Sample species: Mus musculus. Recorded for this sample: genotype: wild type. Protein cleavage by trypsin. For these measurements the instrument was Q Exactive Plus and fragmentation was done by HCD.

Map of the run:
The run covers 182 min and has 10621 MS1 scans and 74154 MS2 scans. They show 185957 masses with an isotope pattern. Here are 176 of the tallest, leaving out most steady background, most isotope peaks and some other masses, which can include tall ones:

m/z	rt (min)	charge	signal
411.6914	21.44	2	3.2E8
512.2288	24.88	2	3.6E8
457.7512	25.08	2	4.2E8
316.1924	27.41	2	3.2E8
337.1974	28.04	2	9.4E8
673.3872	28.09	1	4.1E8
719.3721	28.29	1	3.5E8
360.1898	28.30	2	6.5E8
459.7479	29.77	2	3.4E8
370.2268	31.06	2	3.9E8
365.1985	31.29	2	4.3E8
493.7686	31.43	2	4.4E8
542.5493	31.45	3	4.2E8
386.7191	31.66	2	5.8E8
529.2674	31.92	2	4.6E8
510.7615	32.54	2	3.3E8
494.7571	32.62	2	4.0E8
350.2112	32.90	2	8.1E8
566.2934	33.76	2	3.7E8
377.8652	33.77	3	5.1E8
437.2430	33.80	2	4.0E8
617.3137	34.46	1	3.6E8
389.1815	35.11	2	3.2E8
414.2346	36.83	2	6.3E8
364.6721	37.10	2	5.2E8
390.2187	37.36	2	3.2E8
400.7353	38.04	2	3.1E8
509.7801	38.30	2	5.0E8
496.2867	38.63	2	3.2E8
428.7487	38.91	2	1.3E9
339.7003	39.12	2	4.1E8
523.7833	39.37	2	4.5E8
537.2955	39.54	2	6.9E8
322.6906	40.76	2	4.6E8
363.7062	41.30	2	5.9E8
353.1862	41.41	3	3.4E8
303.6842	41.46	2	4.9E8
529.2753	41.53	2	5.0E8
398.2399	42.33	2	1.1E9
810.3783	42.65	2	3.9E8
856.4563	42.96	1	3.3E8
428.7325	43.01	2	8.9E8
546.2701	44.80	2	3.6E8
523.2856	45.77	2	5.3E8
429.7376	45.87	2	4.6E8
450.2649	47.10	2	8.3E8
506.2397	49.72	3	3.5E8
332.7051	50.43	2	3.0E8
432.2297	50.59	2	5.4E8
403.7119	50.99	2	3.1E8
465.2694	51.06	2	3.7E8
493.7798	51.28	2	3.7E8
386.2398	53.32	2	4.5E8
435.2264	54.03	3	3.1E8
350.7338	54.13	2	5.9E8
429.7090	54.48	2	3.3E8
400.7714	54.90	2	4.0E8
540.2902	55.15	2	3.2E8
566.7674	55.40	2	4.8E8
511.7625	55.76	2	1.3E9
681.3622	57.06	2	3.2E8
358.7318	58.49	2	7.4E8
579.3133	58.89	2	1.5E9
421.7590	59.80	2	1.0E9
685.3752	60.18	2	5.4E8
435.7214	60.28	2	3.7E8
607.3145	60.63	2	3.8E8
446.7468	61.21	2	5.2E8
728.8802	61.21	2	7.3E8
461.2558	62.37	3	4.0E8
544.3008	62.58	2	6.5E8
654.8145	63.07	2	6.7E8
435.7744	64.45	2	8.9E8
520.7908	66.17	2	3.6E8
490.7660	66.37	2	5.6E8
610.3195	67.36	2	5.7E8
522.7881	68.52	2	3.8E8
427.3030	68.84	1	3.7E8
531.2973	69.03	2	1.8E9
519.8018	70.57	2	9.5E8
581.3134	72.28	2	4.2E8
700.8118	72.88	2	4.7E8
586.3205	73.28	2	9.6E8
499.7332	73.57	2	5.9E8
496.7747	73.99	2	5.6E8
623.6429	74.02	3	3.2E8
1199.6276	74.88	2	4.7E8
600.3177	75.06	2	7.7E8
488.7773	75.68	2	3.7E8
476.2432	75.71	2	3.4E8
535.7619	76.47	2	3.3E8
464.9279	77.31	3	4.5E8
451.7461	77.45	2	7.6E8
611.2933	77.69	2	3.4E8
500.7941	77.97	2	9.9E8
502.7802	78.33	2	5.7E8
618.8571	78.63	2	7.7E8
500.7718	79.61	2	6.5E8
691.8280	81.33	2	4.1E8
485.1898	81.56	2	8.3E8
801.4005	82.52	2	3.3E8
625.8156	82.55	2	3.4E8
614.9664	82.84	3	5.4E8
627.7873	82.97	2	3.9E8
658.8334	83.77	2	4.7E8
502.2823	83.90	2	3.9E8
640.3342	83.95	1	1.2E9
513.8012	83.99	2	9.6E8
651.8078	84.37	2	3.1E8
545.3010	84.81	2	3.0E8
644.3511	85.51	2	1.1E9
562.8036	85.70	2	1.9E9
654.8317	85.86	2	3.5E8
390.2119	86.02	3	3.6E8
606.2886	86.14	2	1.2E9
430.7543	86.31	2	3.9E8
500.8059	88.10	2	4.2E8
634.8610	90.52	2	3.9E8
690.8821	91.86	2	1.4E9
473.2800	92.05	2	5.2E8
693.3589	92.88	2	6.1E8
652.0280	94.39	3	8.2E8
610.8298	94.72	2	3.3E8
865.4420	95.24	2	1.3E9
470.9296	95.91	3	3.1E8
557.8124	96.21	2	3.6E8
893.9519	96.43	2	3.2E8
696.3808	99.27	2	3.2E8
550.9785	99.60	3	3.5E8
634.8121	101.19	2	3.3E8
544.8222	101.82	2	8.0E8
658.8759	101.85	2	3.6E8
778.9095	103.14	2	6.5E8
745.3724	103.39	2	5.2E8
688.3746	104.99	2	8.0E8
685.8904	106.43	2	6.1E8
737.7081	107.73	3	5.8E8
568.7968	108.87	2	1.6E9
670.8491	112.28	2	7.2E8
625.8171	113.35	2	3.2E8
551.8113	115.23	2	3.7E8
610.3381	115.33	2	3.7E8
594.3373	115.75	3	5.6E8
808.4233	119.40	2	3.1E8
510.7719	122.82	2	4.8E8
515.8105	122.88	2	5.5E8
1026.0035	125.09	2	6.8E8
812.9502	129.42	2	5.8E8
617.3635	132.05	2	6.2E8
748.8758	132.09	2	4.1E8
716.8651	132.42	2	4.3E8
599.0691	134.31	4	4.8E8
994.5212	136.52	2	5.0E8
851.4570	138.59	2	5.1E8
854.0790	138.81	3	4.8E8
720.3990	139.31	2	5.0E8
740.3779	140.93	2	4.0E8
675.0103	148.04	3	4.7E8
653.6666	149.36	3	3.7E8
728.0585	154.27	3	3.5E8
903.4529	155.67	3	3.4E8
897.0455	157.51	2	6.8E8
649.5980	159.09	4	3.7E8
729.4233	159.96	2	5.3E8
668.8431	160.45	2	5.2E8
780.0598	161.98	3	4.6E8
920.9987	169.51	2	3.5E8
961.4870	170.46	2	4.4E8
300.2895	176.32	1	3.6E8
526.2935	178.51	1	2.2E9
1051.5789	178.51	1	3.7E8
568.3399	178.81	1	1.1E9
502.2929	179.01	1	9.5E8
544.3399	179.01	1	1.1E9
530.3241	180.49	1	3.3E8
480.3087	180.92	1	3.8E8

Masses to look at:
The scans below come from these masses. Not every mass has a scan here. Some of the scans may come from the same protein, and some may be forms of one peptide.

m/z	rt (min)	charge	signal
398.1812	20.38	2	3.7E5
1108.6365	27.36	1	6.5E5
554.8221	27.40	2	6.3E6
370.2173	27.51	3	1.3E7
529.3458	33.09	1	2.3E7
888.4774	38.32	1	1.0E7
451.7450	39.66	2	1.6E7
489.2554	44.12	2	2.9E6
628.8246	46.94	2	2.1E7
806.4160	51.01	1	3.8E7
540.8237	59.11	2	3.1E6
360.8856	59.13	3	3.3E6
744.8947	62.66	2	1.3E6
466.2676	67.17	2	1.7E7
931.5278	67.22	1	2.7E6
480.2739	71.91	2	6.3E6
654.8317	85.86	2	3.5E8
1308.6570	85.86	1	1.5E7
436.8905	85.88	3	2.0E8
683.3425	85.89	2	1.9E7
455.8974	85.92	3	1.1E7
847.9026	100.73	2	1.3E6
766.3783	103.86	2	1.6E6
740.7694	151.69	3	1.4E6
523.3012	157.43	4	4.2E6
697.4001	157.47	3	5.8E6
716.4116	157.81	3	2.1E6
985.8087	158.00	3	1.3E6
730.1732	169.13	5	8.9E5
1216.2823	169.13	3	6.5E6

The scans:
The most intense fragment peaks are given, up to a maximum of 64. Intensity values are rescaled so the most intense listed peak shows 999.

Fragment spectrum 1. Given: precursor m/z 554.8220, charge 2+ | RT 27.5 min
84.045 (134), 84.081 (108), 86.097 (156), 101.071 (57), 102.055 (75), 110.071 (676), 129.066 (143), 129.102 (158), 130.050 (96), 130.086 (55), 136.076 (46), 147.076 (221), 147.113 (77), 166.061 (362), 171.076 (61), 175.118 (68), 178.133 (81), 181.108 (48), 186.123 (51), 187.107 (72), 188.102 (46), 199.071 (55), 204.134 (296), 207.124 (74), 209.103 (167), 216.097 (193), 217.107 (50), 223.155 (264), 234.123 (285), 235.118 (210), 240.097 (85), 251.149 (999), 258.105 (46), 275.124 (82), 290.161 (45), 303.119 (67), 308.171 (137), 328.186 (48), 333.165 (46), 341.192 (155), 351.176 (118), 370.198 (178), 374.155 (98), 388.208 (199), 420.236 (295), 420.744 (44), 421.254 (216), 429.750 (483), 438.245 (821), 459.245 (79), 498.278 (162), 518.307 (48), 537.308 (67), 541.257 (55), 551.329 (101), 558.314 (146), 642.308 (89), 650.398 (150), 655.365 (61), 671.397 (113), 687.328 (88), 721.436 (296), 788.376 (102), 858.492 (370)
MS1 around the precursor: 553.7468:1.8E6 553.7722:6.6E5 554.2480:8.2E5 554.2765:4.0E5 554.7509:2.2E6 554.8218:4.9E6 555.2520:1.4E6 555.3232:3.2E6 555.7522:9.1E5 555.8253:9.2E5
Peak identities: 147.113 = y1, 551.329 = y4, 650.398 = y5, 721.436 = y6, 388.208 = b3, 459.245 = b4, 558.314 = b5, 129.102 = y1-H2O, 130.086 = y1-NH3, 101.071 = a1, 84.045 = imm(Q-NH3), 84.081 = imm(K-NH3)
Peptide matches:
1. QMKAVFRTK [90%]
Source protein: Mitochondrial amidoxime-reducing component 1 (Mtarc1, Q9CW42)

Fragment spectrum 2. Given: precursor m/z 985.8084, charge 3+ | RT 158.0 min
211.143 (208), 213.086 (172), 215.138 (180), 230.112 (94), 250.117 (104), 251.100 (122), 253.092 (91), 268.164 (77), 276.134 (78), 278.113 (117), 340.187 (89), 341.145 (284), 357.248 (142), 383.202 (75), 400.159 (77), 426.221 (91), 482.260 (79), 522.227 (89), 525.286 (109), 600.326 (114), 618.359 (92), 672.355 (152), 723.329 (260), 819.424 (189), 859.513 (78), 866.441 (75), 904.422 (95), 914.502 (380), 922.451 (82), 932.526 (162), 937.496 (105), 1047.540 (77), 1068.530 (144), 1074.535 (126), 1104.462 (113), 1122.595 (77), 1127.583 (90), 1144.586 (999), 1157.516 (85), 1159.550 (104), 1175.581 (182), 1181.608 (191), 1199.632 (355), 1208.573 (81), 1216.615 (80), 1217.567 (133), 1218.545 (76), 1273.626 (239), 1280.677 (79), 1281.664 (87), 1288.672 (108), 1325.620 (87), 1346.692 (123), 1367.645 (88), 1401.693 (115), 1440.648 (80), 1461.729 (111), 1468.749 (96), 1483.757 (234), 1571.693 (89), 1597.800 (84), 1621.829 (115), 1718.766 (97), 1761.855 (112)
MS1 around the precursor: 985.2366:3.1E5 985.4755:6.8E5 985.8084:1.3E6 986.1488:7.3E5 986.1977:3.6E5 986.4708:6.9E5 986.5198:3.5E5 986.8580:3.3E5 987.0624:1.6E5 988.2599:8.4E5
Peak identities: 426.221 = y3, 525.286 = y4, 672.355 = y5, 819.424 = y6, 932.526 = y7, 1047.540 = y8, 1144.586 = y9, 1273.626 = y10, 1483.757 = y12, 1597.800 = y13, 1159.550 = y18(2+), 922.451 = b8, 1127.583 = y9-NH3, 522.227 = b5-H2O, 904.422 = b8-H2O, 340.187 = PLE internal, 341.145 = PDQ internal
Peptide matches:
1. QAPDQPWVFQC(cam)NPLEPDIFFVNHR with an M+1 precursor [95%]
Source protein: NACHT and WD repeat domain-containing protein 2 (Nwd2, Q6P5U7)

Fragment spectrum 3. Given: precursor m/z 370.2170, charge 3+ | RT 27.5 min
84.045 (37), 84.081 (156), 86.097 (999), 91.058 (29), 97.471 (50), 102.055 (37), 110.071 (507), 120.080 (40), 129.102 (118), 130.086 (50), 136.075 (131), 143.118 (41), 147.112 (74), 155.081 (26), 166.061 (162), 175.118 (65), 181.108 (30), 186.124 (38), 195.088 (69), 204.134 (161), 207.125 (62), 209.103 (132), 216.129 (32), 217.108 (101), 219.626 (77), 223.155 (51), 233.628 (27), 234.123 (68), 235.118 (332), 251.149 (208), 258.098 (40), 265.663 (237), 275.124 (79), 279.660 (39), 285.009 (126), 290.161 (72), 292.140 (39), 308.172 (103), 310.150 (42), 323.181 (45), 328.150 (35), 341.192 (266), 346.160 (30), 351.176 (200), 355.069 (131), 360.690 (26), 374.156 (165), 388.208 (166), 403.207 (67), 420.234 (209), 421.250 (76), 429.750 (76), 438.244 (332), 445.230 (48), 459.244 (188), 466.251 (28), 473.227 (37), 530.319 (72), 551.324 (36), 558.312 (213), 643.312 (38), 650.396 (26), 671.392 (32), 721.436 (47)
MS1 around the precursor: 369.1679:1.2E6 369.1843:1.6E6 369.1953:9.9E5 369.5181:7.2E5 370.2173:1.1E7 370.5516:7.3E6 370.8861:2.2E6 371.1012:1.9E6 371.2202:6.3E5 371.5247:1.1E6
Peak identities: 147.112 = y1, 551.324 = y4, 650.396 = y5, 721.436 = y6, 388.208 = b3, 459.244 = b4, 558.312 = b5, 279.660 = b5(2+), 129.102 = y1-H2O, 130.086 = y1-NH3, 84.045 = imm(Q-NH3), 84.081 = imm(K-NH3), 120.080 = imm(F)
Peptide matches:
1. QMKAVFRTK [45%]
2. anything else [55%]
Source protein: Mitochondrial amidoxime-reducing component 1 (Mtarc1, Q9CW42), if the peptide is right

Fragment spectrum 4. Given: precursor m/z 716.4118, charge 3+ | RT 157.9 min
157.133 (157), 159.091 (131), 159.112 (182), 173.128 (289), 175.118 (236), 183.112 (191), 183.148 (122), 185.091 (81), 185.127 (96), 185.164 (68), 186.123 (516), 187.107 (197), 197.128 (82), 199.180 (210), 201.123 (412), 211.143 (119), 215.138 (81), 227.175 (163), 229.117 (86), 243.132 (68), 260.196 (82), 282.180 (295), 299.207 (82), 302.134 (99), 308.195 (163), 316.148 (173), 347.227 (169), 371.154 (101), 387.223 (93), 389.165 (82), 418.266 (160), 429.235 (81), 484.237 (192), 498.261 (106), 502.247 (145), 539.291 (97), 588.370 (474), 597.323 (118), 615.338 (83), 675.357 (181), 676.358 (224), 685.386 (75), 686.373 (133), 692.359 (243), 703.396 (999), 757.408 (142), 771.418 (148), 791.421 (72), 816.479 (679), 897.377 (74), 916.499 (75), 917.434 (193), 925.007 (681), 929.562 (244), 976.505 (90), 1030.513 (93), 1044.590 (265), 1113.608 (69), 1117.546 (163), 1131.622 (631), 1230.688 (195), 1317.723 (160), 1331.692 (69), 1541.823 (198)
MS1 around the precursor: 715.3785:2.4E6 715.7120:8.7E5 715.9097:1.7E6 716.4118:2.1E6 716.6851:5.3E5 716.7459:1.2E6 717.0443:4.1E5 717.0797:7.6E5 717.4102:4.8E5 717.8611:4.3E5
Peak identities: 175.118 = y1, 686.373 = y5, 757.408 = y6, 917.434 = y7, 1030.513 = y8, 1117.546 = y9, 1331.692 = y11, 1541.823 = y13, 771.418 = y13(2+), 925.007 = y16(2+), 299.207 = b2, 916.499 = y16-NH3(2+), 282.180 = b2-NH3, 308.195 = LPP internal
Peptide matches:
1. K(cam)LPPLPLTLSLC(cam)AFLNHR [50%]
2. (cam)-KLPPLPLTLSLC(cam)AFLNHR [40%]
Source protein: Mitochondrial import receptor subunit TOM40 homolog (Tomm40, Q9QYA2)

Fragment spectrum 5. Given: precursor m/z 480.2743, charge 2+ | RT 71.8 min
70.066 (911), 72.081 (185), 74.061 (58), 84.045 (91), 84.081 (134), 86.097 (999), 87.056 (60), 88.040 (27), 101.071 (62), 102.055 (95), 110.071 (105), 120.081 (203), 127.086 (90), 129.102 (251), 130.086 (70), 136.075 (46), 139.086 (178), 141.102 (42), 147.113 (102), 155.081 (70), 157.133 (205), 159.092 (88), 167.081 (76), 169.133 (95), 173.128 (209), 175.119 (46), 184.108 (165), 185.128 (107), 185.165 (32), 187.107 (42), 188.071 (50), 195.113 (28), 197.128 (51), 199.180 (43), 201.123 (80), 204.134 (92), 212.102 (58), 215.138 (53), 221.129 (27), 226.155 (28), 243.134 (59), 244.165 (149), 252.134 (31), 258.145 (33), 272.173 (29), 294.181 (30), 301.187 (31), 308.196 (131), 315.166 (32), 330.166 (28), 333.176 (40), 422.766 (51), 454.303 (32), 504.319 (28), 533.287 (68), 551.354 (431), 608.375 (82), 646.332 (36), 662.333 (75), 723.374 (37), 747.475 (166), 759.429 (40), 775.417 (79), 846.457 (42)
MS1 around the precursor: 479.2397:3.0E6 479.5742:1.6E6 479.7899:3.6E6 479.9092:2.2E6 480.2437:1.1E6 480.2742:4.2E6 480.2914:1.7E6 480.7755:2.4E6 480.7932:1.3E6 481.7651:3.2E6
Peak identities: 147.113 = y1, 646.332 = y5, 759.429 = y6, 846.457 = y7, 201.123 = b2, 129.102 = y1-H2O, 130.086 = y1-NH3, 258.145 = y2-H2O, 173.128 = a2, 330.166 = SLE internal, 84.045 = imm(E-H2O), 84.081 = imm(K-NH3), 86.097 = imm(L/I), 101.071 = imm(Q), 102.055 = imm(E)
Peptide matches:
1. LSLEQIQ(deam)K [35%]
2. LSLEQ(deam)IQK [25%]
3. anything else [40%]
Source protein: Serine/threonine-protein kinase BRSK1 (Brsk1, Q5RJI5), if the peptide is right

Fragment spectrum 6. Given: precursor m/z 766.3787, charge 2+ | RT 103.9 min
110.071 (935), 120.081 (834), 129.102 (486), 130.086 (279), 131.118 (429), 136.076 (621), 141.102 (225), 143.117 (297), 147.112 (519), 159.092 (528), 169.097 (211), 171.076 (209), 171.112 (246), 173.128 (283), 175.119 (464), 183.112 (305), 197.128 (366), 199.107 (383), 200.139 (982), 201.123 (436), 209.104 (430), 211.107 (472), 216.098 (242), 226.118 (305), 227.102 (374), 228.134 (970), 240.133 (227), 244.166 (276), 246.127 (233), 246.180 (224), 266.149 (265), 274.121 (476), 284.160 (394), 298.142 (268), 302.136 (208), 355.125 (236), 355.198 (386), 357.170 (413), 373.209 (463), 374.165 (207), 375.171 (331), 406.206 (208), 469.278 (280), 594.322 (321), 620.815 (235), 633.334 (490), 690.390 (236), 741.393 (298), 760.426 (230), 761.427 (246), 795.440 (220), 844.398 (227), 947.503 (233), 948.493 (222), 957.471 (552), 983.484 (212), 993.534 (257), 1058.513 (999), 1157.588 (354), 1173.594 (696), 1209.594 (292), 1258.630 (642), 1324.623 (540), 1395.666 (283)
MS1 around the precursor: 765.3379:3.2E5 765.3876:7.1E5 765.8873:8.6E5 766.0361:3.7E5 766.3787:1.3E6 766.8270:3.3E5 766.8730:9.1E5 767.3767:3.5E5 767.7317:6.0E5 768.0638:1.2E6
Peak identities: 147.112 = y1, 246.180 = y2, 594.322 = y6, 741.393 = y7, 957.471 = y9, 1058.513 = y10, 1157.588 = y11, 1258.630 = y12, 274.121 = b2, 375.171 = b3, 129.102 = y1-H2O, 130.086 = y1-NH3, 620.815 = y12-H2O(2+), 246.127 = a2, 120.081 = imm(F)
Peptide matches:
1. IC(cam)TVTSEFSGGFVK [99%]
Source protein: NACHT and WD repeat domain-containing protein 2 (Nwd2, Q6P5U7)

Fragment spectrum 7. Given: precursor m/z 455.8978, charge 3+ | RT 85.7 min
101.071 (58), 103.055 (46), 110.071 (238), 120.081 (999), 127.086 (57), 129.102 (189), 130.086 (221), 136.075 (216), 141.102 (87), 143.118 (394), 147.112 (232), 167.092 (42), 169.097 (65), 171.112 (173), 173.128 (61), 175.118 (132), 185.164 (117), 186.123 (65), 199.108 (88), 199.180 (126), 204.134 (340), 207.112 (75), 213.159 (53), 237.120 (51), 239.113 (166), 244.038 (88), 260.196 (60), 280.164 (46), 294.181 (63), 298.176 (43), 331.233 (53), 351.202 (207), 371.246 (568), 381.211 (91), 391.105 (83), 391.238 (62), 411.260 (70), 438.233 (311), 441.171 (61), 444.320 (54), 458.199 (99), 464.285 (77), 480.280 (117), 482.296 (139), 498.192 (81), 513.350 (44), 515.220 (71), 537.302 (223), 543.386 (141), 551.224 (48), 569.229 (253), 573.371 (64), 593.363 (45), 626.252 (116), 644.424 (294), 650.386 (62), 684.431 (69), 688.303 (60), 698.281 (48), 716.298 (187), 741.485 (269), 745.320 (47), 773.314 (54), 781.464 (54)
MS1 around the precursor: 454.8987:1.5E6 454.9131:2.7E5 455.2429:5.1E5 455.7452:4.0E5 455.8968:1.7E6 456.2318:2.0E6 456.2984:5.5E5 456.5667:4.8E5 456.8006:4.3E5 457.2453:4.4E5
Peak identities: none
Peptide matches: no peptide assigned

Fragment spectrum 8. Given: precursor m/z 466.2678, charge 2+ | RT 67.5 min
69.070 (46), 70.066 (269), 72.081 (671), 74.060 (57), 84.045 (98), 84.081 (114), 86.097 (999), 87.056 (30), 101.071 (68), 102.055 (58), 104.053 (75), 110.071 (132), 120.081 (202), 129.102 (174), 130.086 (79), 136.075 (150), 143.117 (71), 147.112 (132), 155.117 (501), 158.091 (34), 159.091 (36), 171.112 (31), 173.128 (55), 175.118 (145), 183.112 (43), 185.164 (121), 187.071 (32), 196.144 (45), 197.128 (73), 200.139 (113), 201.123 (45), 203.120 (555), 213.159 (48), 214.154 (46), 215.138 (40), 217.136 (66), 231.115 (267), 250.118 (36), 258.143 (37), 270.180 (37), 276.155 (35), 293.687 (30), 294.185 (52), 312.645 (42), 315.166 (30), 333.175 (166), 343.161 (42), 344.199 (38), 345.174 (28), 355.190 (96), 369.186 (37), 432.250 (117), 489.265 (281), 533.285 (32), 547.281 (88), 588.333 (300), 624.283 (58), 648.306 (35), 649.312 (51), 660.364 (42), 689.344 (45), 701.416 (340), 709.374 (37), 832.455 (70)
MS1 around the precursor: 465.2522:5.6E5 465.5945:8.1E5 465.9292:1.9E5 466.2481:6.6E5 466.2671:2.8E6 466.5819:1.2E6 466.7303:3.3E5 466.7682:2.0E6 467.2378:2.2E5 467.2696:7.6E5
Peak identities: 147.112 = y1, 276.155 = y2, 333.175 = y3, 489.265 = y5, 588.333 = y6, 701.416 = y7, 832.455 = y8, 231.115 = b2, 344.199 = b3, 129.102 = y1-H2O, 130.086 = y1-NH3, 258.143 = y2-H2O, 315.166 = y3-H2O, 203.120 = a2, 185.164 = IV-CO internal, 187.071 = GE internal, 213.159 = IV internal, 270.180 = IVG internal, 343.161 = GVGE internal, 72.081 = imm(V), 84.045 = imm(E-H2O), 84.081 = imm(K-NH3), 86.097 = imm(L/I), 102.055 = imm(E), 104.053 = imm(M)
Peptide matches:
1. VMIVGVGEK [99%]
Source protein: ATP synthase F(1) complex subunit gamma, mitochondrial (Atp5f1c, Q91VR2)

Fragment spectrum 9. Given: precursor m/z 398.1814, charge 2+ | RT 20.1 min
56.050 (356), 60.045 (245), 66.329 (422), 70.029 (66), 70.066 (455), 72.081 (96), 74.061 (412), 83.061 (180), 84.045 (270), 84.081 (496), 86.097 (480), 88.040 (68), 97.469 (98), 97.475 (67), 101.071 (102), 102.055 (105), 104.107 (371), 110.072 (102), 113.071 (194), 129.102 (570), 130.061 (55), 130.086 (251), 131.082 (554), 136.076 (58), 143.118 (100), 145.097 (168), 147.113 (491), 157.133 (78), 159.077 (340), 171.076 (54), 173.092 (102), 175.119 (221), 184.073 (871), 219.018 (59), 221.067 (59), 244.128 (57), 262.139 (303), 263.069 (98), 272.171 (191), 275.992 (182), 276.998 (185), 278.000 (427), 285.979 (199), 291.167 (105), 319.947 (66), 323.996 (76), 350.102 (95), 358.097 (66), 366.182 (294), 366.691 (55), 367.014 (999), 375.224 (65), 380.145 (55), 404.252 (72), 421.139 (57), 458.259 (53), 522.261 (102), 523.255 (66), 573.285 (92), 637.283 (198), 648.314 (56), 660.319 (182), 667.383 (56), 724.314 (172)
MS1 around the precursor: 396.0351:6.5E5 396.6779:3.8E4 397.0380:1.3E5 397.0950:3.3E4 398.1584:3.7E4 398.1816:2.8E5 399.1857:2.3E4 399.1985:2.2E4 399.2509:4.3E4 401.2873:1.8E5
Peak identities: 147.113 = y1, 262.139 = y2, 375.224 = y3, 522.261 = y4, 637.283 = y5, 724.314 = y6, 159.077 = b2, 421.139 = b4, 129.102 = y1-H2O, 130.086 = y1-NH3, 244.128 = y2-H2O, 458.259 = y4-CH4SO, 573.285 = y5-CH4SO, 660.319 = y6-CH4SO, 131.082 = a2, 366.182 = prec-CH4SO(2+), 350.102 = SDM(ox) internal, 60.045 = imm(S), 84.081 = imm(K-NH3), 86.097 = imm(L/I), 88.040 = imm(D)
Peptide matches:
1. ASDM(ox)IDK [99%]
Source protein: ATP synthase F(1) complex subunit gamma, mitochondrial (Atp5f1c, Q91VR2)

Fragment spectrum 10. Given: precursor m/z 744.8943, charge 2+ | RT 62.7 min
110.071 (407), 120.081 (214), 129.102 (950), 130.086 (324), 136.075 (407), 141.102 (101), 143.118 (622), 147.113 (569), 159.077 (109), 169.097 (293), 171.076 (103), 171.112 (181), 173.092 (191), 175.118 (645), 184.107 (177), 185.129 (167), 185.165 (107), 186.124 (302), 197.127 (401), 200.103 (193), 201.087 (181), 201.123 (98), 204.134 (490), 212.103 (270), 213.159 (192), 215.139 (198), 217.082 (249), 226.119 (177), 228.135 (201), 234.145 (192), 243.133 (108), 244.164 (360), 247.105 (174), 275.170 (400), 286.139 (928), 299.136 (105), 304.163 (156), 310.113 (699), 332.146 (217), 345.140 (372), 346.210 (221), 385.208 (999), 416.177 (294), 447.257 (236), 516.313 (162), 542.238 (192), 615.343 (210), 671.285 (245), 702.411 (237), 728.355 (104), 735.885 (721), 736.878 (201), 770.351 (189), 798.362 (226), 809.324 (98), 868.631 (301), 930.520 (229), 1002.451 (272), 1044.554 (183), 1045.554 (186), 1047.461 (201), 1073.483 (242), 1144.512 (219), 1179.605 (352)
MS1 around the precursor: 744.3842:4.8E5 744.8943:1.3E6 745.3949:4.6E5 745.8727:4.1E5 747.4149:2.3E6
Peak identities: 147.113 = y1, 204.134 = y2, 275.170 = y3, 346.210 = y4, 447.257 = y5, 702.411 = y8, 930.520 = y10, 1044.554 = y11, 615.343 = y12(2+), 129.102 = y1-H2O, 130.086 = y1-NH3, 186.124 = y2-H2O, 542.238 = b4-NH3, 671.285 = b5-NH3, 770.351 = b6-NH3, 735.885 = prec-H2O(2+), 200.103 = AAG internal, 1045.554 = y11 13C
Peptide matches:
1. QMK(cam)NEVAALTAAGK [75%]
2. anything else [25%]
Source protein: ATP synthase F(1) complex subunit gamma, mitochondrial (Atp5f1c, Q91VR2), if the peptide is right

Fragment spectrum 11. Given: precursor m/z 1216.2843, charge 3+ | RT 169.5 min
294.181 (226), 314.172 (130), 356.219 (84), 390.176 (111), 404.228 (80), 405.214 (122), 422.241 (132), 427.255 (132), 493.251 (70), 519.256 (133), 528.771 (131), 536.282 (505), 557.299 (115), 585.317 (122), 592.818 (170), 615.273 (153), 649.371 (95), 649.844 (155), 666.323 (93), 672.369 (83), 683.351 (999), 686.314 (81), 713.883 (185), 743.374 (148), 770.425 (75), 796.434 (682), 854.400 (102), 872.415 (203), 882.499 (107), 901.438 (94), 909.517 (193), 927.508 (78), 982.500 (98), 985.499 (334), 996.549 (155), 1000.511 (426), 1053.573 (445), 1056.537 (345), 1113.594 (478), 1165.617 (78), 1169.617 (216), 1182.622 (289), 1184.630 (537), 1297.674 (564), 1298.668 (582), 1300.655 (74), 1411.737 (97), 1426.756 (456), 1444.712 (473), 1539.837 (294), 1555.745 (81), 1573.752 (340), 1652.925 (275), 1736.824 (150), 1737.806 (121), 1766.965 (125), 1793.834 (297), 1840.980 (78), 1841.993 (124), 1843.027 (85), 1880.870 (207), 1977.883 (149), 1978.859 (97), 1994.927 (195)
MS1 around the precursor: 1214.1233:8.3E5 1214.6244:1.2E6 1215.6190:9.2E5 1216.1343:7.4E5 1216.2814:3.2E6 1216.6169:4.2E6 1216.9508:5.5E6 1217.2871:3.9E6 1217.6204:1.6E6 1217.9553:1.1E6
Peak identities: 294.181 = y2, 422.241 = y3, 536.282 = y4, 683.351 = y5, 796.434 = y6, 909.517 = y7, 996.549 = y8, 1053.573 = y9, 1182.622 = y10, 1444.712 = y12, 1573.752 = y13, 1736.824 = y14, 1793.834 = y15, 1880.870 = y16, 1994.927 = y17, 743.374 = b7, 901.438 = b9, 1000.511 = b10, 1113.594 = b11, 557.299 = b11(2+), 1184.630 = b12, 592.818 = b12(2+), 1426.756 = b14, 713.883 = b14(2+), 1539.837 = b15, 770.425 = b15(2+), 1652.925 = b16, 1766.965 = b17, 927.508 = b18(2+), 404.228 = y3-H2O, 405.214 = y3-NH3, 519.256 = y4-NH3, 666.323 = y5-NH3, 1555.745 = y13-H2O, 1977.883 = y17-NH3, 982.500 = b10-H2O, 314.172 = ALE internal, 356.219 = LEL internal, 390.176 = FNQ internal, 427.255 = IALE internal, 615.273 = PPTFGD internal
Peptide matches:
1. KPPTFGDASVIALELLNSGYEFDEGSIIFNQFK [99%]
Source protein: ATP synthase F(1) complex subunit gamma, mitochondrial (Atp5f1c, Q91VR2)

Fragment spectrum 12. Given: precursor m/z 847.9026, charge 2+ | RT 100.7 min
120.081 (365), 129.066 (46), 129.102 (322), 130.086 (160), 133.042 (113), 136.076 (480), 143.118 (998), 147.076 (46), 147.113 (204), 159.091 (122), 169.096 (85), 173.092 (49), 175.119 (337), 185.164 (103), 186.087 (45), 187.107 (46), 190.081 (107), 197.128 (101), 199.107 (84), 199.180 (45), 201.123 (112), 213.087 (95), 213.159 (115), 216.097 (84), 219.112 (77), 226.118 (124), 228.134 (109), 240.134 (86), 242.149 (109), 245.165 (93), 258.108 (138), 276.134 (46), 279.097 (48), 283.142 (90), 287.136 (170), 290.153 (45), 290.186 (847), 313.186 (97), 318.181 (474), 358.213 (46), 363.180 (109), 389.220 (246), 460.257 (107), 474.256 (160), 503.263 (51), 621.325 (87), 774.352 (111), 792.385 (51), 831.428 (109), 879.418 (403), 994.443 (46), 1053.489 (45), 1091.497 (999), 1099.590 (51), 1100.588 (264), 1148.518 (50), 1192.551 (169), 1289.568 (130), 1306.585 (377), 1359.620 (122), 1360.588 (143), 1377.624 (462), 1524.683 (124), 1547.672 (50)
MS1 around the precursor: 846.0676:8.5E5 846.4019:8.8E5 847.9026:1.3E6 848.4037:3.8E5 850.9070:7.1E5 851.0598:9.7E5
Peak identities: 175.119 = y1, 363.180 = y3, 792.385 = y7, 879.418 = y8, 994.443 = y9, 1091.497 = y10, 1192.551 = y11, 1306.585 = y12, 1377.624 = y13, 1524.683 = y14, 318.181 = b2, 389.220 = b3, 503.263 = b4, 1289.568 = y12-NH3, 1359.620 = y13-H2O, 1360.588 = y13-NH3, 143.118 = a1, 290.186 = a2, 185.164 = VL-CO internal, 186.087 = AN internal, 199.107 = TP internal, 213.087 = PD internal, 213.159 = VL internal, 216.097 = NT internal, 219.112 = FA internal, 287.136 = ANT internal, 120.081 = imm(F), 133.042 = imm(C(cam))
Peptide matches:
1. (cam)-IFANTPDSGC(cam)VLGMR [80%]
2. anything else [20%]
Source protein: ATP-dependent 6-phosphofructokinase, muscle type (Pfkm, P47857), if the peptide is right

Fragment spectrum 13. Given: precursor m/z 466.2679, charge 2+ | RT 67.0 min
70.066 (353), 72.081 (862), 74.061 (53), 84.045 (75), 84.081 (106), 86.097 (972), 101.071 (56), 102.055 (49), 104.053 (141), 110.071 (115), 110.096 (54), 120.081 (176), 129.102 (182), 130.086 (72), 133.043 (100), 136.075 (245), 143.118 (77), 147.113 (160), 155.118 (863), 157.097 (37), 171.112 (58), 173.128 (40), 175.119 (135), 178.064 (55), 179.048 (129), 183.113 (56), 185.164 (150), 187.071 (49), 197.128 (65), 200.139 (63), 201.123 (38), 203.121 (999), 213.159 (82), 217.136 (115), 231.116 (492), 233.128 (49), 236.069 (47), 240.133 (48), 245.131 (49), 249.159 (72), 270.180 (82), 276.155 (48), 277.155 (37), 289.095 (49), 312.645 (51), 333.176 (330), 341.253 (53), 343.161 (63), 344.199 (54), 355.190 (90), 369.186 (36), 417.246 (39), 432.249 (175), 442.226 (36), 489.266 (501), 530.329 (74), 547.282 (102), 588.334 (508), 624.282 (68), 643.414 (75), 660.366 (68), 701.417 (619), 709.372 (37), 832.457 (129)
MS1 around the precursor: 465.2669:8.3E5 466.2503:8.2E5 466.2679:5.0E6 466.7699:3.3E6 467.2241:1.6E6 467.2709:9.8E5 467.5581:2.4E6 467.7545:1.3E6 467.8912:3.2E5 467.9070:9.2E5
The same precursor as scan 8. Shared peaks include scan 8's b3, y1, y2, y3, y5, y6, y7 and y8.
Peak identities: 147.113 = y1, 276.155 = y2, 333.176 = y3, 432.249 = y4, 489.266 = y5, 588.334 = y6, 701.417 = y7, 832.457 = y8, 231.116 = b2, 344.199 = b3, 129.102 = y1-H2O, 130.086 = y1-NH3, 203.121 = a2, 157.097 = VG internal, 185.164 = IV-CO internal, 187.071 = GE internal, 213.159 = IV internal, 217.136 = MI-CO internal, 245.131 = MI internal, 270.180 = IVG internal, 343.161 = GVGE internal, 72.081 = imm(V), 84.045 = imm(E-H2O), 84.081 = imm(K-NH3), 86.097 = imm(L/I), 102.055 = imm(E), 104.053 = imm(M)
Peptide matches:
1. VMIVGVGEK [99%]
Source protein: ATP synthase F(1) complex subunit gamma, mitochondrial (Atp5f1c, Q91VR2)

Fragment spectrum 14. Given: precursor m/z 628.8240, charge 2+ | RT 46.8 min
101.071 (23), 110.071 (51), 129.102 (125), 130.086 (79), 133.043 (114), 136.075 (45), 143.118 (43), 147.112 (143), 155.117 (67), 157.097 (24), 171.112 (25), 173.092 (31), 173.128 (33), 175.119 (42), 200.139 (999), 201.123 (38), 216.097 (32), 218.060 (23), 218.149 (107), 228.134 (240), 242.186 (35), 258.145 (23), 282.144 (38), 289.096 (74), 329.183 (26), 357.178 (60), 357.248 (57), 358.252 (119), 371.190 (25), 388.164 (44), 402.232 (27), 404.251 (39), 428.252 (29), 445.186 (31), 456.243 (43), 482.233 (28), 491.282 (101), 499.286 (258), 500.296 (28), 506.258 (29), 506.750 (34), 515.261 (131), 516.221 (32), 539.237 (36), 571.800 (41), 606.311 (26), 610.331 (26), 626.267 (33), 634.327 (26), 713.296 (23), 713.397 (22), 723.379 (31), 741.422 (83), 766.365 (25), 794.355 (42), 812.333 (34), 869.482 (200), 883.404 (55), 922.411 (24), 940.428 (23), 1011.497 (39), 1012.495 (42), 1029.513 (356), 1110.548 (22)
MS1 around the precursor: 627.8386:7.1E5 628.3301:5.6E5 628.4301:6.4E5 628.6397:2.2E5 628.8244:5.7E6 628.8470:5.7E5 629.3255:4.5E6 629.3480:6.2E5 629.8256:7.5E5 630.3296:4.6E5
Peak identities: 147.112 = y1, 218.149 = y2, 404.251 = y4, 491.282 = y5, 741.422 = y7, 869.482 = y9, 1029.513 = y10, 515.261 = y10(2+), 571.800 = y11(2+), 228.134 = b2, 388.164 = b3, 445.186 = b4, 516.221 = b5, 766.365 = b7, 940.428 = b9, 129.102 = y1-H2O, 130.086 = y1-NH3, 201.123 = y2-NH3, 610.331 = y6-H2O, 1011.497 = y10-H2O, 1012.495 = y10-NH3, 506.258 = y10-H2O(2+), 506.750 = y10-NH3(2+), 922.411 = b9-H2O, 200.139 = a2, 143.118 = VA-CO internal, 171.112 = VA internal, 218.060 = C(cam)G internal, 258.145 = SVA internal, 289.096 = C(cam)GA internal, 110.071 = imm(H), 133.043 = imm(C(cam))
Peptide matches:
1. (cam)-GLC(cam)GAIHSSVAK [80%]
2. anything else [20%]
Source protein: ATP synthase F(1) complex subunit gamma, mitochondrial (Atp5f1c, Q91VR2), if the peptide is right

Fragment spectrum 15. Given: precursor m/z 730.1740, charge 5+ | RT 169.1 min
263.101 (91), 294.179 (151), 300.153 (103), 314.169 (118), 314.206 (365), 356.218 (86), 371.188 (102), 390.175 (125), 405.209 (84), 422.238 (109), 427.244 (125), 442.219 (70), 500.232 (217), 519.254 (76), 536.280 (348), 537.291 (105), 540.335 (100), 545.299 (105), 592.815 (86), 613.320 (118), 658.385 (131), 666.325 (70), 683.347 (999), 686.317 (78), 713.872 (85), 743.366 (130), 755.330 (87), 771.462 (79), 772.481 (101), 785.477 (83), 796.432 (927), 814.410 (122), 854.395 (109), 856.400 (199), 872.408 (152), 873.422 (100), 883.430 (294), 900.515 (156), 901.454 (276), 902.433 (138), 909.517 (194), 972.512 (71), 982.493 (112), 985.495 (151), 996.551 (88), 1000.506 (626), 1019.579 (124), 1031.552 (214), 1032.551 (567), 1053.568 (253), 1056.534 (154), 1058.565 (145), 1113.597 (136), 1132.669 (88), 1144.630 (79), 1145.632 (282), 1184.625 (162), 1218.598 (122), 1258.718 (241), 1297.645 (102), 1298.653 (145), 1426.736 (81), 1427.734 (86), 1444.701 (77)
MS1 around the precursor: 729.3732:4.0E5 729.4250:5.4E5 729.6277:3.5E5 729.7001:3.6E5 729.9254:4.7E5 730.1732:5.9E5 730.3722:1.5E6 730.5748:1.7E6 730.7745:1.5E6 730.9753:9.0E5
The same neutral mass as scan 11, in a different charge state and at about the same time. Recurring here: scan 11's y3, y4, y5, y6, y7, y8, y9 and y12.
Peak identities: 294.179 = y2, 422.238 = y3, 536.280 = y4, 683.347 = y5, 796.432 = y6, 909.517 = y7, 996.551 = y8, 1053.568 = y9, 1297.645 = y11, 1444.701 = y12, 743.366 = b7, 814.410 = b8, 1000.506 = b10, 1113.597 = b11, 1184.625 = b12, 592.815 = b12(2+), 1426.736 = b14, 713.872 = b14(2+), 405.209 = y3-NH3, 519.254 = y4-NH3, 666.325 = y5-NH3, 883.430 = b9-H2O, 442.219 = b9-H2O(2+), 982.493 = b10-H2O, 972.512 = a10, 263.101 = FD internal, 314.169 = ALE internal, 314.206 = SII internal, 356.218 = LEL internal, 390.175 = FNQ internal, 1298.653 = y11 13C, 1427.734 = b14 13C
Peptide matches:
1. KPPTFGDASVIALELLNSGYEFDEGSIIFNQFK [99%]
Source protein: ATP synthase F(1) complex subunit gamma, mitochondrial (Atp5f1c, Q91VR2)

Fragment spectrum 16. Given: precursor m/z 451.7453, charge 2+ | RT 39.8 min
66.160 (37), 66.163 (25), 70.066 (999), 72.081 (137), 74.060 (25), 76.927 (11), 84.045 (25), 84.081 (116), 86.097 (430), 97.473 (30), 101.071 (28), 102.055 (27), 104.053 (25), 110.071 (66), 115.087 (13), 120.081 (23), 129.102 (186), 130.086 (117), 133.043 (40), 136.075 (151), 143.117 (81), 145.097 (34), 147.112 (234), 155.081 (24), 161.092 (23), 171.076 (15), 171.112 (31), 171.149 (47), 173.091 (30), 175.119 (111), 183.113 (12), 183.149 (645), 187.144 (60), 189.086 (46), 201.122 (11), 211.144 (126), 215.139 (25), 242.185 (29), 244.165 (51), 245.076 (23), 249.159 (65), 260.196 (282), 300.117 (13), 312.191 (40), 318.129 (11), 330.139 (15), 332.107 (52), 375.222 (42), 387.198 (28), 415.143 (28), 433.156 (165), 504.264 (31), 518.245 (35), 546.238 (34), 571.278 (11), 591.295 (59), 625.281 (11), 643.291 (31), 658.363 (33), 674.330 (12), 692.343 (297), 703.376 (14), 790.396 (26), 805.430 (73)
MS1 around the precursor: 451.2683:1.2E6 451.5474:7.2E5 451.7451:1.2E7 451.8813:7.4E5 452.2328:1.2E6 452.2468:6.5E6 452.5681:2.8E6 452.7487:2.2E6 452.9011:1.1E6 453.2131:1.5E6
Peak identities: 147.112 = y1, 260.196 = y2, 375.222 = y3, 504.264 = y4, 591.295 = y5, 692.343 = y6, 805.430 = y7, 211.144 = b2, 312.191 = b3, 643.291 = b6, 129.102 = y1-H2O, 130.086 = y1-NH3, 242.185 = y2-H2O, 674.330 = y6-H2O, 625.281 = b6-H2O, 183.149 = a2, 161.092 = TS-CO internal, 171.076 = TS-H2O internal, 187.144 = IT-CO internal, 189.086 = TS internal, 215.139 = IT internal, 245.076 = ED internal, 300.117 = TSE-H2O internal, 318.129 = TSE internal, 332.107 = SED internal, 433.156 = TSED internal, 70.066 = imm(P), 74.060 = imm(T), 84.045 = imm(E-H2O), 84.081 = imm(K-NH3), 86.097 = imm(L/I), 102.055 = imm(E)
Peptide matches:
1. PITSEDIK [99%]
Source protein: ATP-dependent 6-phosphofructokinase, muscle type (Pfkm, P47857)

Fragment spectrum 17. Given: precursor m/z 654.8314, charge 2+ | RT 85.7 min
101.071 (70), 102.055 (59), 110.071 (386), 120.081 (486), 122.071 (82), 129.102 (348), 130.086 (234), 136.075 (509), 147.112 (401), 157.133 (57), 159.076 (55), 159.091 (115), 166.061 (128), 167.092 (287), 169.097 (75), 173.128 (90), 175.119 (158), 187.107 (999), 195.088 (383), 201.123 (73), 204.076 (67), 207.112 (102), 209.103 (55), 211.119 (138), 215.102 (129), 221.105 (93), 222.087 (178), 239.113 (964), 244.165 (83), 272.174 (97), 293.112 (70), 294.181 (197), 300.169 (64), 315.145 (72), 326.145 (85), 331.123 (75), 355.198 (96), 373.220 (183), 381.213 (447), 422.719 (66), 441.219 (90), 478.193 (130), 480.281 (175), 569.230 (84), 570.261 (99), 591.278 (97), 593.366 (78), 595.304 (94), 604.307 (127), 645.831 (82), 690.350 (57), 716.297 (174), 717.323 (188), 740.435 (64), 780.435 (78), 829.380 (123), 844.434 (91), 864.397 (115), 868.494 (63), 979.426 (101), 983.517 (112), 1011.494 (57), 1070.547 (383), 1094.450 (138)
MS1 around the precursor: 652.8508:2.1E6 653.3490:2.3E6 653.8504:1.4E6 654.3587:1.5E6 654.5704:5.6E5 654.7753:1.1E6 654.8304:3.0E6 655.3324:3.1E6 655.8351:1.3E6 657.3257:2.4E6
Peak identities: 147.112 = y1, 294.181 = y2, 381.213 = y3, 480.281 = y4, 593.366 = y5, 740.435 = y6, 868.494 = y7, 983.517 = y8, 1070.547 = y9, 604.307 = y10(2+), 239.113 = b2, 326.145 = b3, 569.230 = b5, 716.297 = b6, 829.380 = b7, 129.102 = y1-H2O, 130.086 = y1-NH3, 595.304 = y10-H2O(2+), 221.105 = b2-H2O, 211.119 = a2, 645.831 = prec-H2O(2+), 169.097 = VS-H2O internal, 187.107 = VS internal, 331.123 = SDQ internal, 478.193 = SDQF internal, 101.071 = imm(Q), 110.071 = imm(H), 120.081 = imm(F)
Peptide matches:
1. THSDQFLVSFK [99%]
Source protein: ATP synthase F(1) complex subunit gamma, mitochondrial (Atp5f1c, Q91VR2)
Probably co-isolated: DVDDFFEHER [z=2] - 175.119 = y1, 215.102 = b2, 441.219 = y3, 570.261 = y4, 864.397 = y6, 979.426 = y7, 1094.450 = y8

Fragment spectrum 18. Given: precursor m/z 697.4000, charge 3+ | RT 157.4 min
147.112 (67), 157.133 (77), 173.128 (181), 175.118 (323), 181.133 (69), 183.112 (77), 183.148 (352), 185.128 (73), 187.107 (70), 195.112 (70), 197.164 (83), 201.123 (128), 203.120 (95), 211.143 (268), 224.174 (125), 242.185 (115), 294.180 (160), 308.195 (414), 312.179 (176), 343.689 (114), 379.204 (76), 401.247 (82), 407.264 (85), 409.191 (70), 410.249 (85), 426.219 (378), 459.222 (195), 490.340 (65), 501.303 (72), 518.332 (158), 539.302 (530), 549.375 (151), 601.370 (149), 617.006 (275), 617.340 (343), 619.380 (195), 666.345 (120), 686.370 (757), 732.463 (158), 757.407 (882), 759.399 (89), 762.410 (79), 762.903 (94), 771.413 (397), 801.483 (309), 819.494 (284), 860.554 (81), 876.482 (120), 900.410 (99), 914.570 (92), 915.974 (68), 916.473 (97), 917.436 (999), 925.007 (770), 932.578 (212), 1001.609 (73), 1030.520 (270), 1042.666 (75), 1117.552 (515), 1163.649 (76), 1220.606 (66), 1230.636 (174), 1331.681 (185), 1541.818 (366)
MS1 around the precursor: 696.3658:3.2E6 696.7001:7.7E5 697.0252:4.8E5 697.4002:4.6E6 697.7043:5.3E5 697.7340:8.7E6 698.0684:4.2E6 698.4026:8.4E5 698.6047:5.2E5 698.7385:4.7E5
Peak identities: 175.118 = y1, 312.179 = y2, 426.219 = y3, 539.302 = y4, 686.370 = y5, 343.689 = y5(2+), 757.407 = y6, 379.204 = y6(2+), 917.436 = y7, 459.222 = y7(2+), 1030.520 = y8, 1117.552 = y9, 1230.636 = y10, 1331.681 = y11, 666.345 = y11(2+), 1541.818 = y13, 771.413 = y13(2+), 876.482 = y15(2+), 925.007 = y16(2+), 617.006 = y16(3+), 242.185 = b2, 549.375 = b5, 860.554 = b8, 409.191 = y3-NH3, 900.410 = y7-NH3, 762.410 = y13-H2O(2+), 762.903 = y13-NH3(2+), 224.174 = b2-H2O, 1042.666 = b10-H2O, 173.128 = LS-CO internal, 183.112 = LS-H2O internal, 183.148 = LP-CO internal, 195.112 = PP internal, 201.123 = LS internal, 211.143 = LP internal, 308.195 = LPP internal, 518.332 = PPLPL internal, 619.380 = PPLPLT internal, 617.340 = y16(3+) 13C
Peptide matches:
1. KLPPLPLTLSLC(cam)AFLNHR [99%]
Source protein: Mitochondrial import receptor subunit TOM40 homolog (Tomm40, Q9QYA2)

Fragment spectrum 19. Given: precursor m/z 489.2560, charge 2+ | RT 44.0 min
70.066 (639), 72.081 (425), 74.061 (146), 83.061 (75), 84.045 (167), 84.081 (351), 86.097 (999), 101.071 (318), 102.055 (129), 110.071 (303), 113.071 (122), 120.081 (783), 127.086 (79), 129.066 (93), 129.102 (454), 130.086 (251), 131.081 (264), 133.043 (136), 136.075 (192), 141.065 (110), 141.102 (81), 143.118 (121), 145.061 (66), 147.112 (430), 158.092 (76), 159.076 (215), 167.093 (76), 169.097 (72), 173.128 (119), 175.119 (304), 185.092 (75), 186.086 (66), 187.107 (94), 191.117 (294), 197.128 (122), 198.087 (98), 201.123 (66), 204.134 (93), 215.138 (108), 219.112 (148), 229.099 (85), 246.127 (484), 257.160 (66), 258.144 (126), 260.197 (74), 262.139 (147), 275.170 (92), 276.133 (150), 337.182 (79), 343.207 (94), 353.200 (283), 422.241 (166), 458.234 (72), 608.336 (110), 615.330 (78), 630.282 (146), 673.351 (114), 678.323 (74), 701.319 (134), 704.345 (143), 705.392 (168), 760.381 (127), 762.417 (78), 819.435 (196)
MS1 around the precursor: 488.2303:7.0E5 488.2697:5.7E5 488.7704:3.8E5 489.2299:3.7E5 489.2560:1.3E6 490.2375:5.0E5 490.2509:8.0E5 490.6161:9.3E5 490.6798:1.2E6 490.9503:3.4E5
Peak identities: 147.112 = y1, 275.170 = y2, 422.241 = y3, 608.336 = y5, 705.392 = y6, 353.200 = y6(2+), 762.417 = y7, 819.435 = y8, 159.076 = b2, 129.102 = y1-H2O, 130.086 = y1-NH3, 257.160 = y2-H2O, 258.144 = y2-NH3, 141.065 = b2-H2O, 198.087 = b3-H2O, 131.081 = a2, 70.066 = imm(P), 72.081 = imm(V), 84.045 = imm(Q-NH3), 84.081 = imm(K-NH3), 101.071 = imm(Q), 120.081 = imm(F)
Peptide matches:
1. ASGGPSVFQK [99%]
Source protein: Serine/threonine-protein kinase BRSK1 (Brsk1, Q5RJI5)

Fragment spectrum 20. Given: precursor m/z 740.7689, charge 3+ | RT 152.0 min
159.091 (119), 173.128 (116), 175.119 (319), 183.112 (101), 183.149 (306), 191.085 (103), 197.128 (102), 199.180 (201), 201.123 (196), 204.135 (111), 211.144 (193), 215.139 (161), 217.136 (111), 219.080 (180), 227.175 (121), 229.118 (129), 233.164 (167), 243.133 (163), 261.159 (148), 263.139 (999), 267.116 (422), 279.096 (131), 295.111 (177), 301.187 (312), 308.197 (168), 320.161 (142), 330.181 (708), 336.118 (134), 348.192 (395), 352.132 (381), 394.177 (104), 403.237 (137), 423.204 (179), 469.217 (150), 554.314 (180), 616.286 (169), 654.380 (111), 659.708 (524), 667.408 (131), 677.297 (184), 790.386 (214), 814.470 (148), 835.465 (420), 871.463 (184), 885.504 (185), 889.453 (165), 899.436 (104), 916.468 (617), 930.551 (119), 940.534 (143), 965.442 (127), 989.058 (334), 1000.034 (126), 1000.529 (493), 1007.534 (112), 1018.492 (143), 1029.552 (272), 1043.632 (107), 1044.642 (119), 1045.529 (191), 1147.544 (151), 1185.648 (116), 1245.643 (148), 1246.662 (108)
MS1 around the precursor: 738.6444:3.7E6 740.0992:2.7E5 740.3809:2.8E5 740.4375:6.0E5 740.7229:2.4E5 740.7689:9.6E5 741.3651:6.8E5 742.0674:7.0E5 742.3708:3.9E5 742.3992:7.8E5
Peak identities: 554.314 = y4, 667.408 = y5, 814.470 = y6, 885.504 = y7, 1045.529 = y8, 1245.643 = y10, 835.465 = y14(2+), 940.534 = y16(2+), 989.058 = y17(2+), 659.708 = y17(3+), 1043.632 = b10-NH3, 1044.642 = b10-NH3 13C
Peptide matches:
1. KLPPLPLTLSLC(cam)AFLNHRK with an M+2 precursor [90%]
Source protein: Mitochondrial import receptor subunit TOM40 homolog (Tomm40, Q9QYA2)

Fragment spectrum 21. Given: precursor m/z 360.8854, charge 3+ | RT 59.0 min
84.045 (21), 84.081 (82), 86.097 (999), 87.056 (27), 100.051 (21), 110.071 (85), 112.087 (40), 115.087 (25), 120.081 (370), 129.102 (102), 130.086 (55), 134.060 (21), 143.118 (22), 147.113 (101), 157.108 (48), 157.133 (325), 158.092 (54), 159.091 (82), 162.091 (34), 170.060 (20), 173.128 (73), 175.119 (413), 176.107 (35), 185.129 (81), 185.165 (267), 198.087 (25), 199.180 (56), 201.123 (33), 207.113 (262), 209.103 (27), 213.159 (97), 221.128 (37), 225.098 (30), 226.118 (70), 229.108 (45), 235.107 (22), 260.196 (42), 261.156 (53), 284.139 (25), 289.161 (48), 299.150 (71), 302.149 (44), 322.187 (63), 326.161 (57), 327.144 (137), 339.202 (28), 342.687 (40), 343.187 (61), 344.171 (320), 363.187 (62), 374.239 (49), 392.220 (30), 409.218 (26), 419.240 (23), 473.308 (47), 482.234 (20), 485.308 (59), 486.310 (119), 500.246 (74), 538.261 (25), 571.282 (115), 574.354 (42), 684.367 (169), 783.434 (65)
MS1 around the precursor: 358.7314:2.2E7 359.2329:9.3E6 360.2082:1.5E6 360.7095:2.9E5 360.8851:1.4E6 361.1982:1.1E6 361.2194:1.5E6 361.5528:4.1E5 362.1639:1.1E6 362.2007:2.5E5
Peak identities: 147.113 = y1, 363.187 = y3, 500.246 = y4, 571.282 = y5, 684.367 = y6, 342.687 = y6(2+), 783.434 = y7, 392.220 = y7(2+), 185.129 = b2, 129.102 = y1-H2O, 130.086 = y1-NH3, 482.234 = y4-H2O, 157.133 = a2, 322.187 = LAH internal, 409.218 = LAHS internal, 84.045 = imm(E-H2O), 84.081 = imm(K-NH3), 86.097 = imm(L/I), 110.071 = imm(H)
Peptide matches:
1. ALIVLAHSEK [99%]
Source protein: NAD(P)H dehydrogenase [quinone] 1 (Nqo1, Q64669)

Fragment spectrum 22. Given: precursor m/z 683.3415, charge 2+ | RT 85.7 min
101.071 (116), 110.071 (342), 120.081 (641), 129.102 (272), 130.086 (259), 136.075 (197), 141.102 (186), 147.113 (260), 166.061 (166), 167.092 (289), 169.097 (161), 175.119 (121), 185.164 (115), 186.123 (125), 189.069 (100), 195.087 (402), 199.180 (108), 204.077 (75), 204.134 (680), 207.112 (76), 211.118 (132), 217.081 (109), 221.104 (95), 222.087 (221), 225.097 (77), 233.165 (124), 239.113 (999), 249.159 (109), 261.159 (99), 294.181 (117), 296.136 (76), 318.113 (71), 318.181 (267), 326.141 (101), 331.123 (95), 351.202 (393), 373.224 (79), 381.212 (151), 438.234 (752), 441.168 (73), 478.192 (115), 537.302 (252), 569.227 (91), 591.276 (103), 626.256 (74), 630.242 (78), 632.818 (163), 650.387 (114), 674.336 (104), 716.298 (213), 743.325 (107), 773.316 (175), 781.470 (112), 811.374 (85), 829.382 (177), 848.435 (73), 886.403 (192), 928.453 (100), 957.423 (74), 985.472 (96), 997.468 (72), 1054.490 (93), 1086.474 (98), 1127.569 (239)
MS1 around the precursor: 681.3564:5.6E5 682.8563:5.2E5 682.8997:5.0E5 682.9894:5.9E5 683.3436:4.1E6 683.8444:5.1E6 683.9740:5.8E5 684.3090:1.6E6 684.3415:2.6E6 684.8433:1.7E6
Peak identities: none
Peptide matches: no peptide assigned

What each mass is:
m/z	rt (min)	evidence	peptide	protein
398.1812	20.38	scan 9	ASDM(ox)IDK	Atp5f1c
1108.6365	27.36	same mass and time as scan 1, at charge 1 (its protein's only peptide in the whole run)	QMKAVFRTK	Mtarc1 (rests on one peptide)
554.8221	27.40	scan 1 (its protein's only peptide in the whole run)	QMKAVFRTK	Mtarc1 (rests on one peptide)
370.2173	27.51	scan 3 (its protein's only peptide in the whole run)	QMKAVFRTK (only a guess)	Mtarc1, if the peptide is right (rests on one peptide)
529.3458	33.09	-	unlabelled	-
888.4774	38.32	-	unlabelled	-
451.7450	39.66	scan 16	PITSEDIK	Pfkm
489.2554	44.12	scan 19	ASGGPSVFQK	Brsk1
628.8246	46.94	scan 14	(cam)-GLC(cam)GAIHSSVAK (uncertain)	Atp5f1c, if the peptide is right
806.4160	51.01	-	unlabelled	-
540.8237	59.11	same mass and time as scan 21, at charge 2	ALIVLAHSEK	Nqo1
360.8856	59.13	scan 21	ALIVLAHSEK	Nqo1
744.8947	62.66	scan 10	QMK(cam)NEVAALTAAGK (uncertain)	Atp5f1c, if the peptide is right
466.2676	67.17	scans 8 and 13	VMIVGVGEK	Atp5f1c
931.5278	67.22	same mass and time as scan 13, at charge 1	VMIVGVGEK	Atp5f1c
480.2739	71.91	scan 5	LSLEQIQ(deam)K (only a guess)	Brsk1, if the peptide is right
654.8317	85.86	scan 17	THSDQFLVSFK	Atp5f1c
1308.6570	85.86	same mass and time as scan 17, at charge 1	THSDQFLVSFK	Atp5f1c
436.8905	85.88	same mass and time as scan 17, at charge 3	THSDQFLVSFK	Atp5f1c
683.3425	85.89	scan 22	unlabelled	-
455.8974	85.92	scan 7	unlabelled	-
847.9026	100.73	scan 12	(cam)-IFANTPDSGC(cam)VLGMR (uncertain)	Pfkm, if the peptide is right
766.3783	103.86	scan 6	IC(cam)TVTSEFSGGFVK	Nwd2
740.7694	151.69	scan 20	KLPPLPLTLSLC(cam)AFLNHRK with an M+2 precursor	Tomm40
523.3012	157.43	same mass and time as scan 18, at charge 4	KLPPLPLTLSLC(cam)AFLNHR	Tomm40
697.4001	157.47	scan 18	KLPPLPLTLSLC(cam)AFLNHR	Tomm40
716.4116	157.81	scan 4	K(cam)LPPLPLTLSLC(cam)AFLNHR (site uncertain)	Tomm40
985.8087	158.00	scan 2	QAPDQPWVFQC(cam)NPLEPDIFFVNHR with an M+1 precursor	Nwd2
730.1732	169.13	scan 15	KPPTFGDASVIALELLNSGYEFDEGSIIFNQFK	Atp5f1c
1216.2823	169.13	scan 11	KPPTFGDASVIALELLNSGYEFDEGSIIFNQFK	Atp5f1c

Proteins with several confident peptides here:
- Scans 2 and 6: 2 peptides of NACHT and WD repeat domain-containing protein 2 (Nwd2, Q6P5U7). These scans cover residues 809-832 and 1133-1146 of its 1742 residues.
- Scans 4, 18 and 20: 2 peptides of Mitochondrial import receptor subunit TOM40 homolog (Tomm40, Q9QYA2). These scans cover residues 331-349 of its 361 residues.
- Scans 8, 9, 11, 13, 15 and 17: 4 peptides of ATP synthase F(1) complex subunit gamma, mitochondrial (Atp5f1c, Q91VR2). These scans cover residues 128-136, 144-154, 159-191 and 264-270 of its 298 residues. Scans 10 and 14 may belong here too.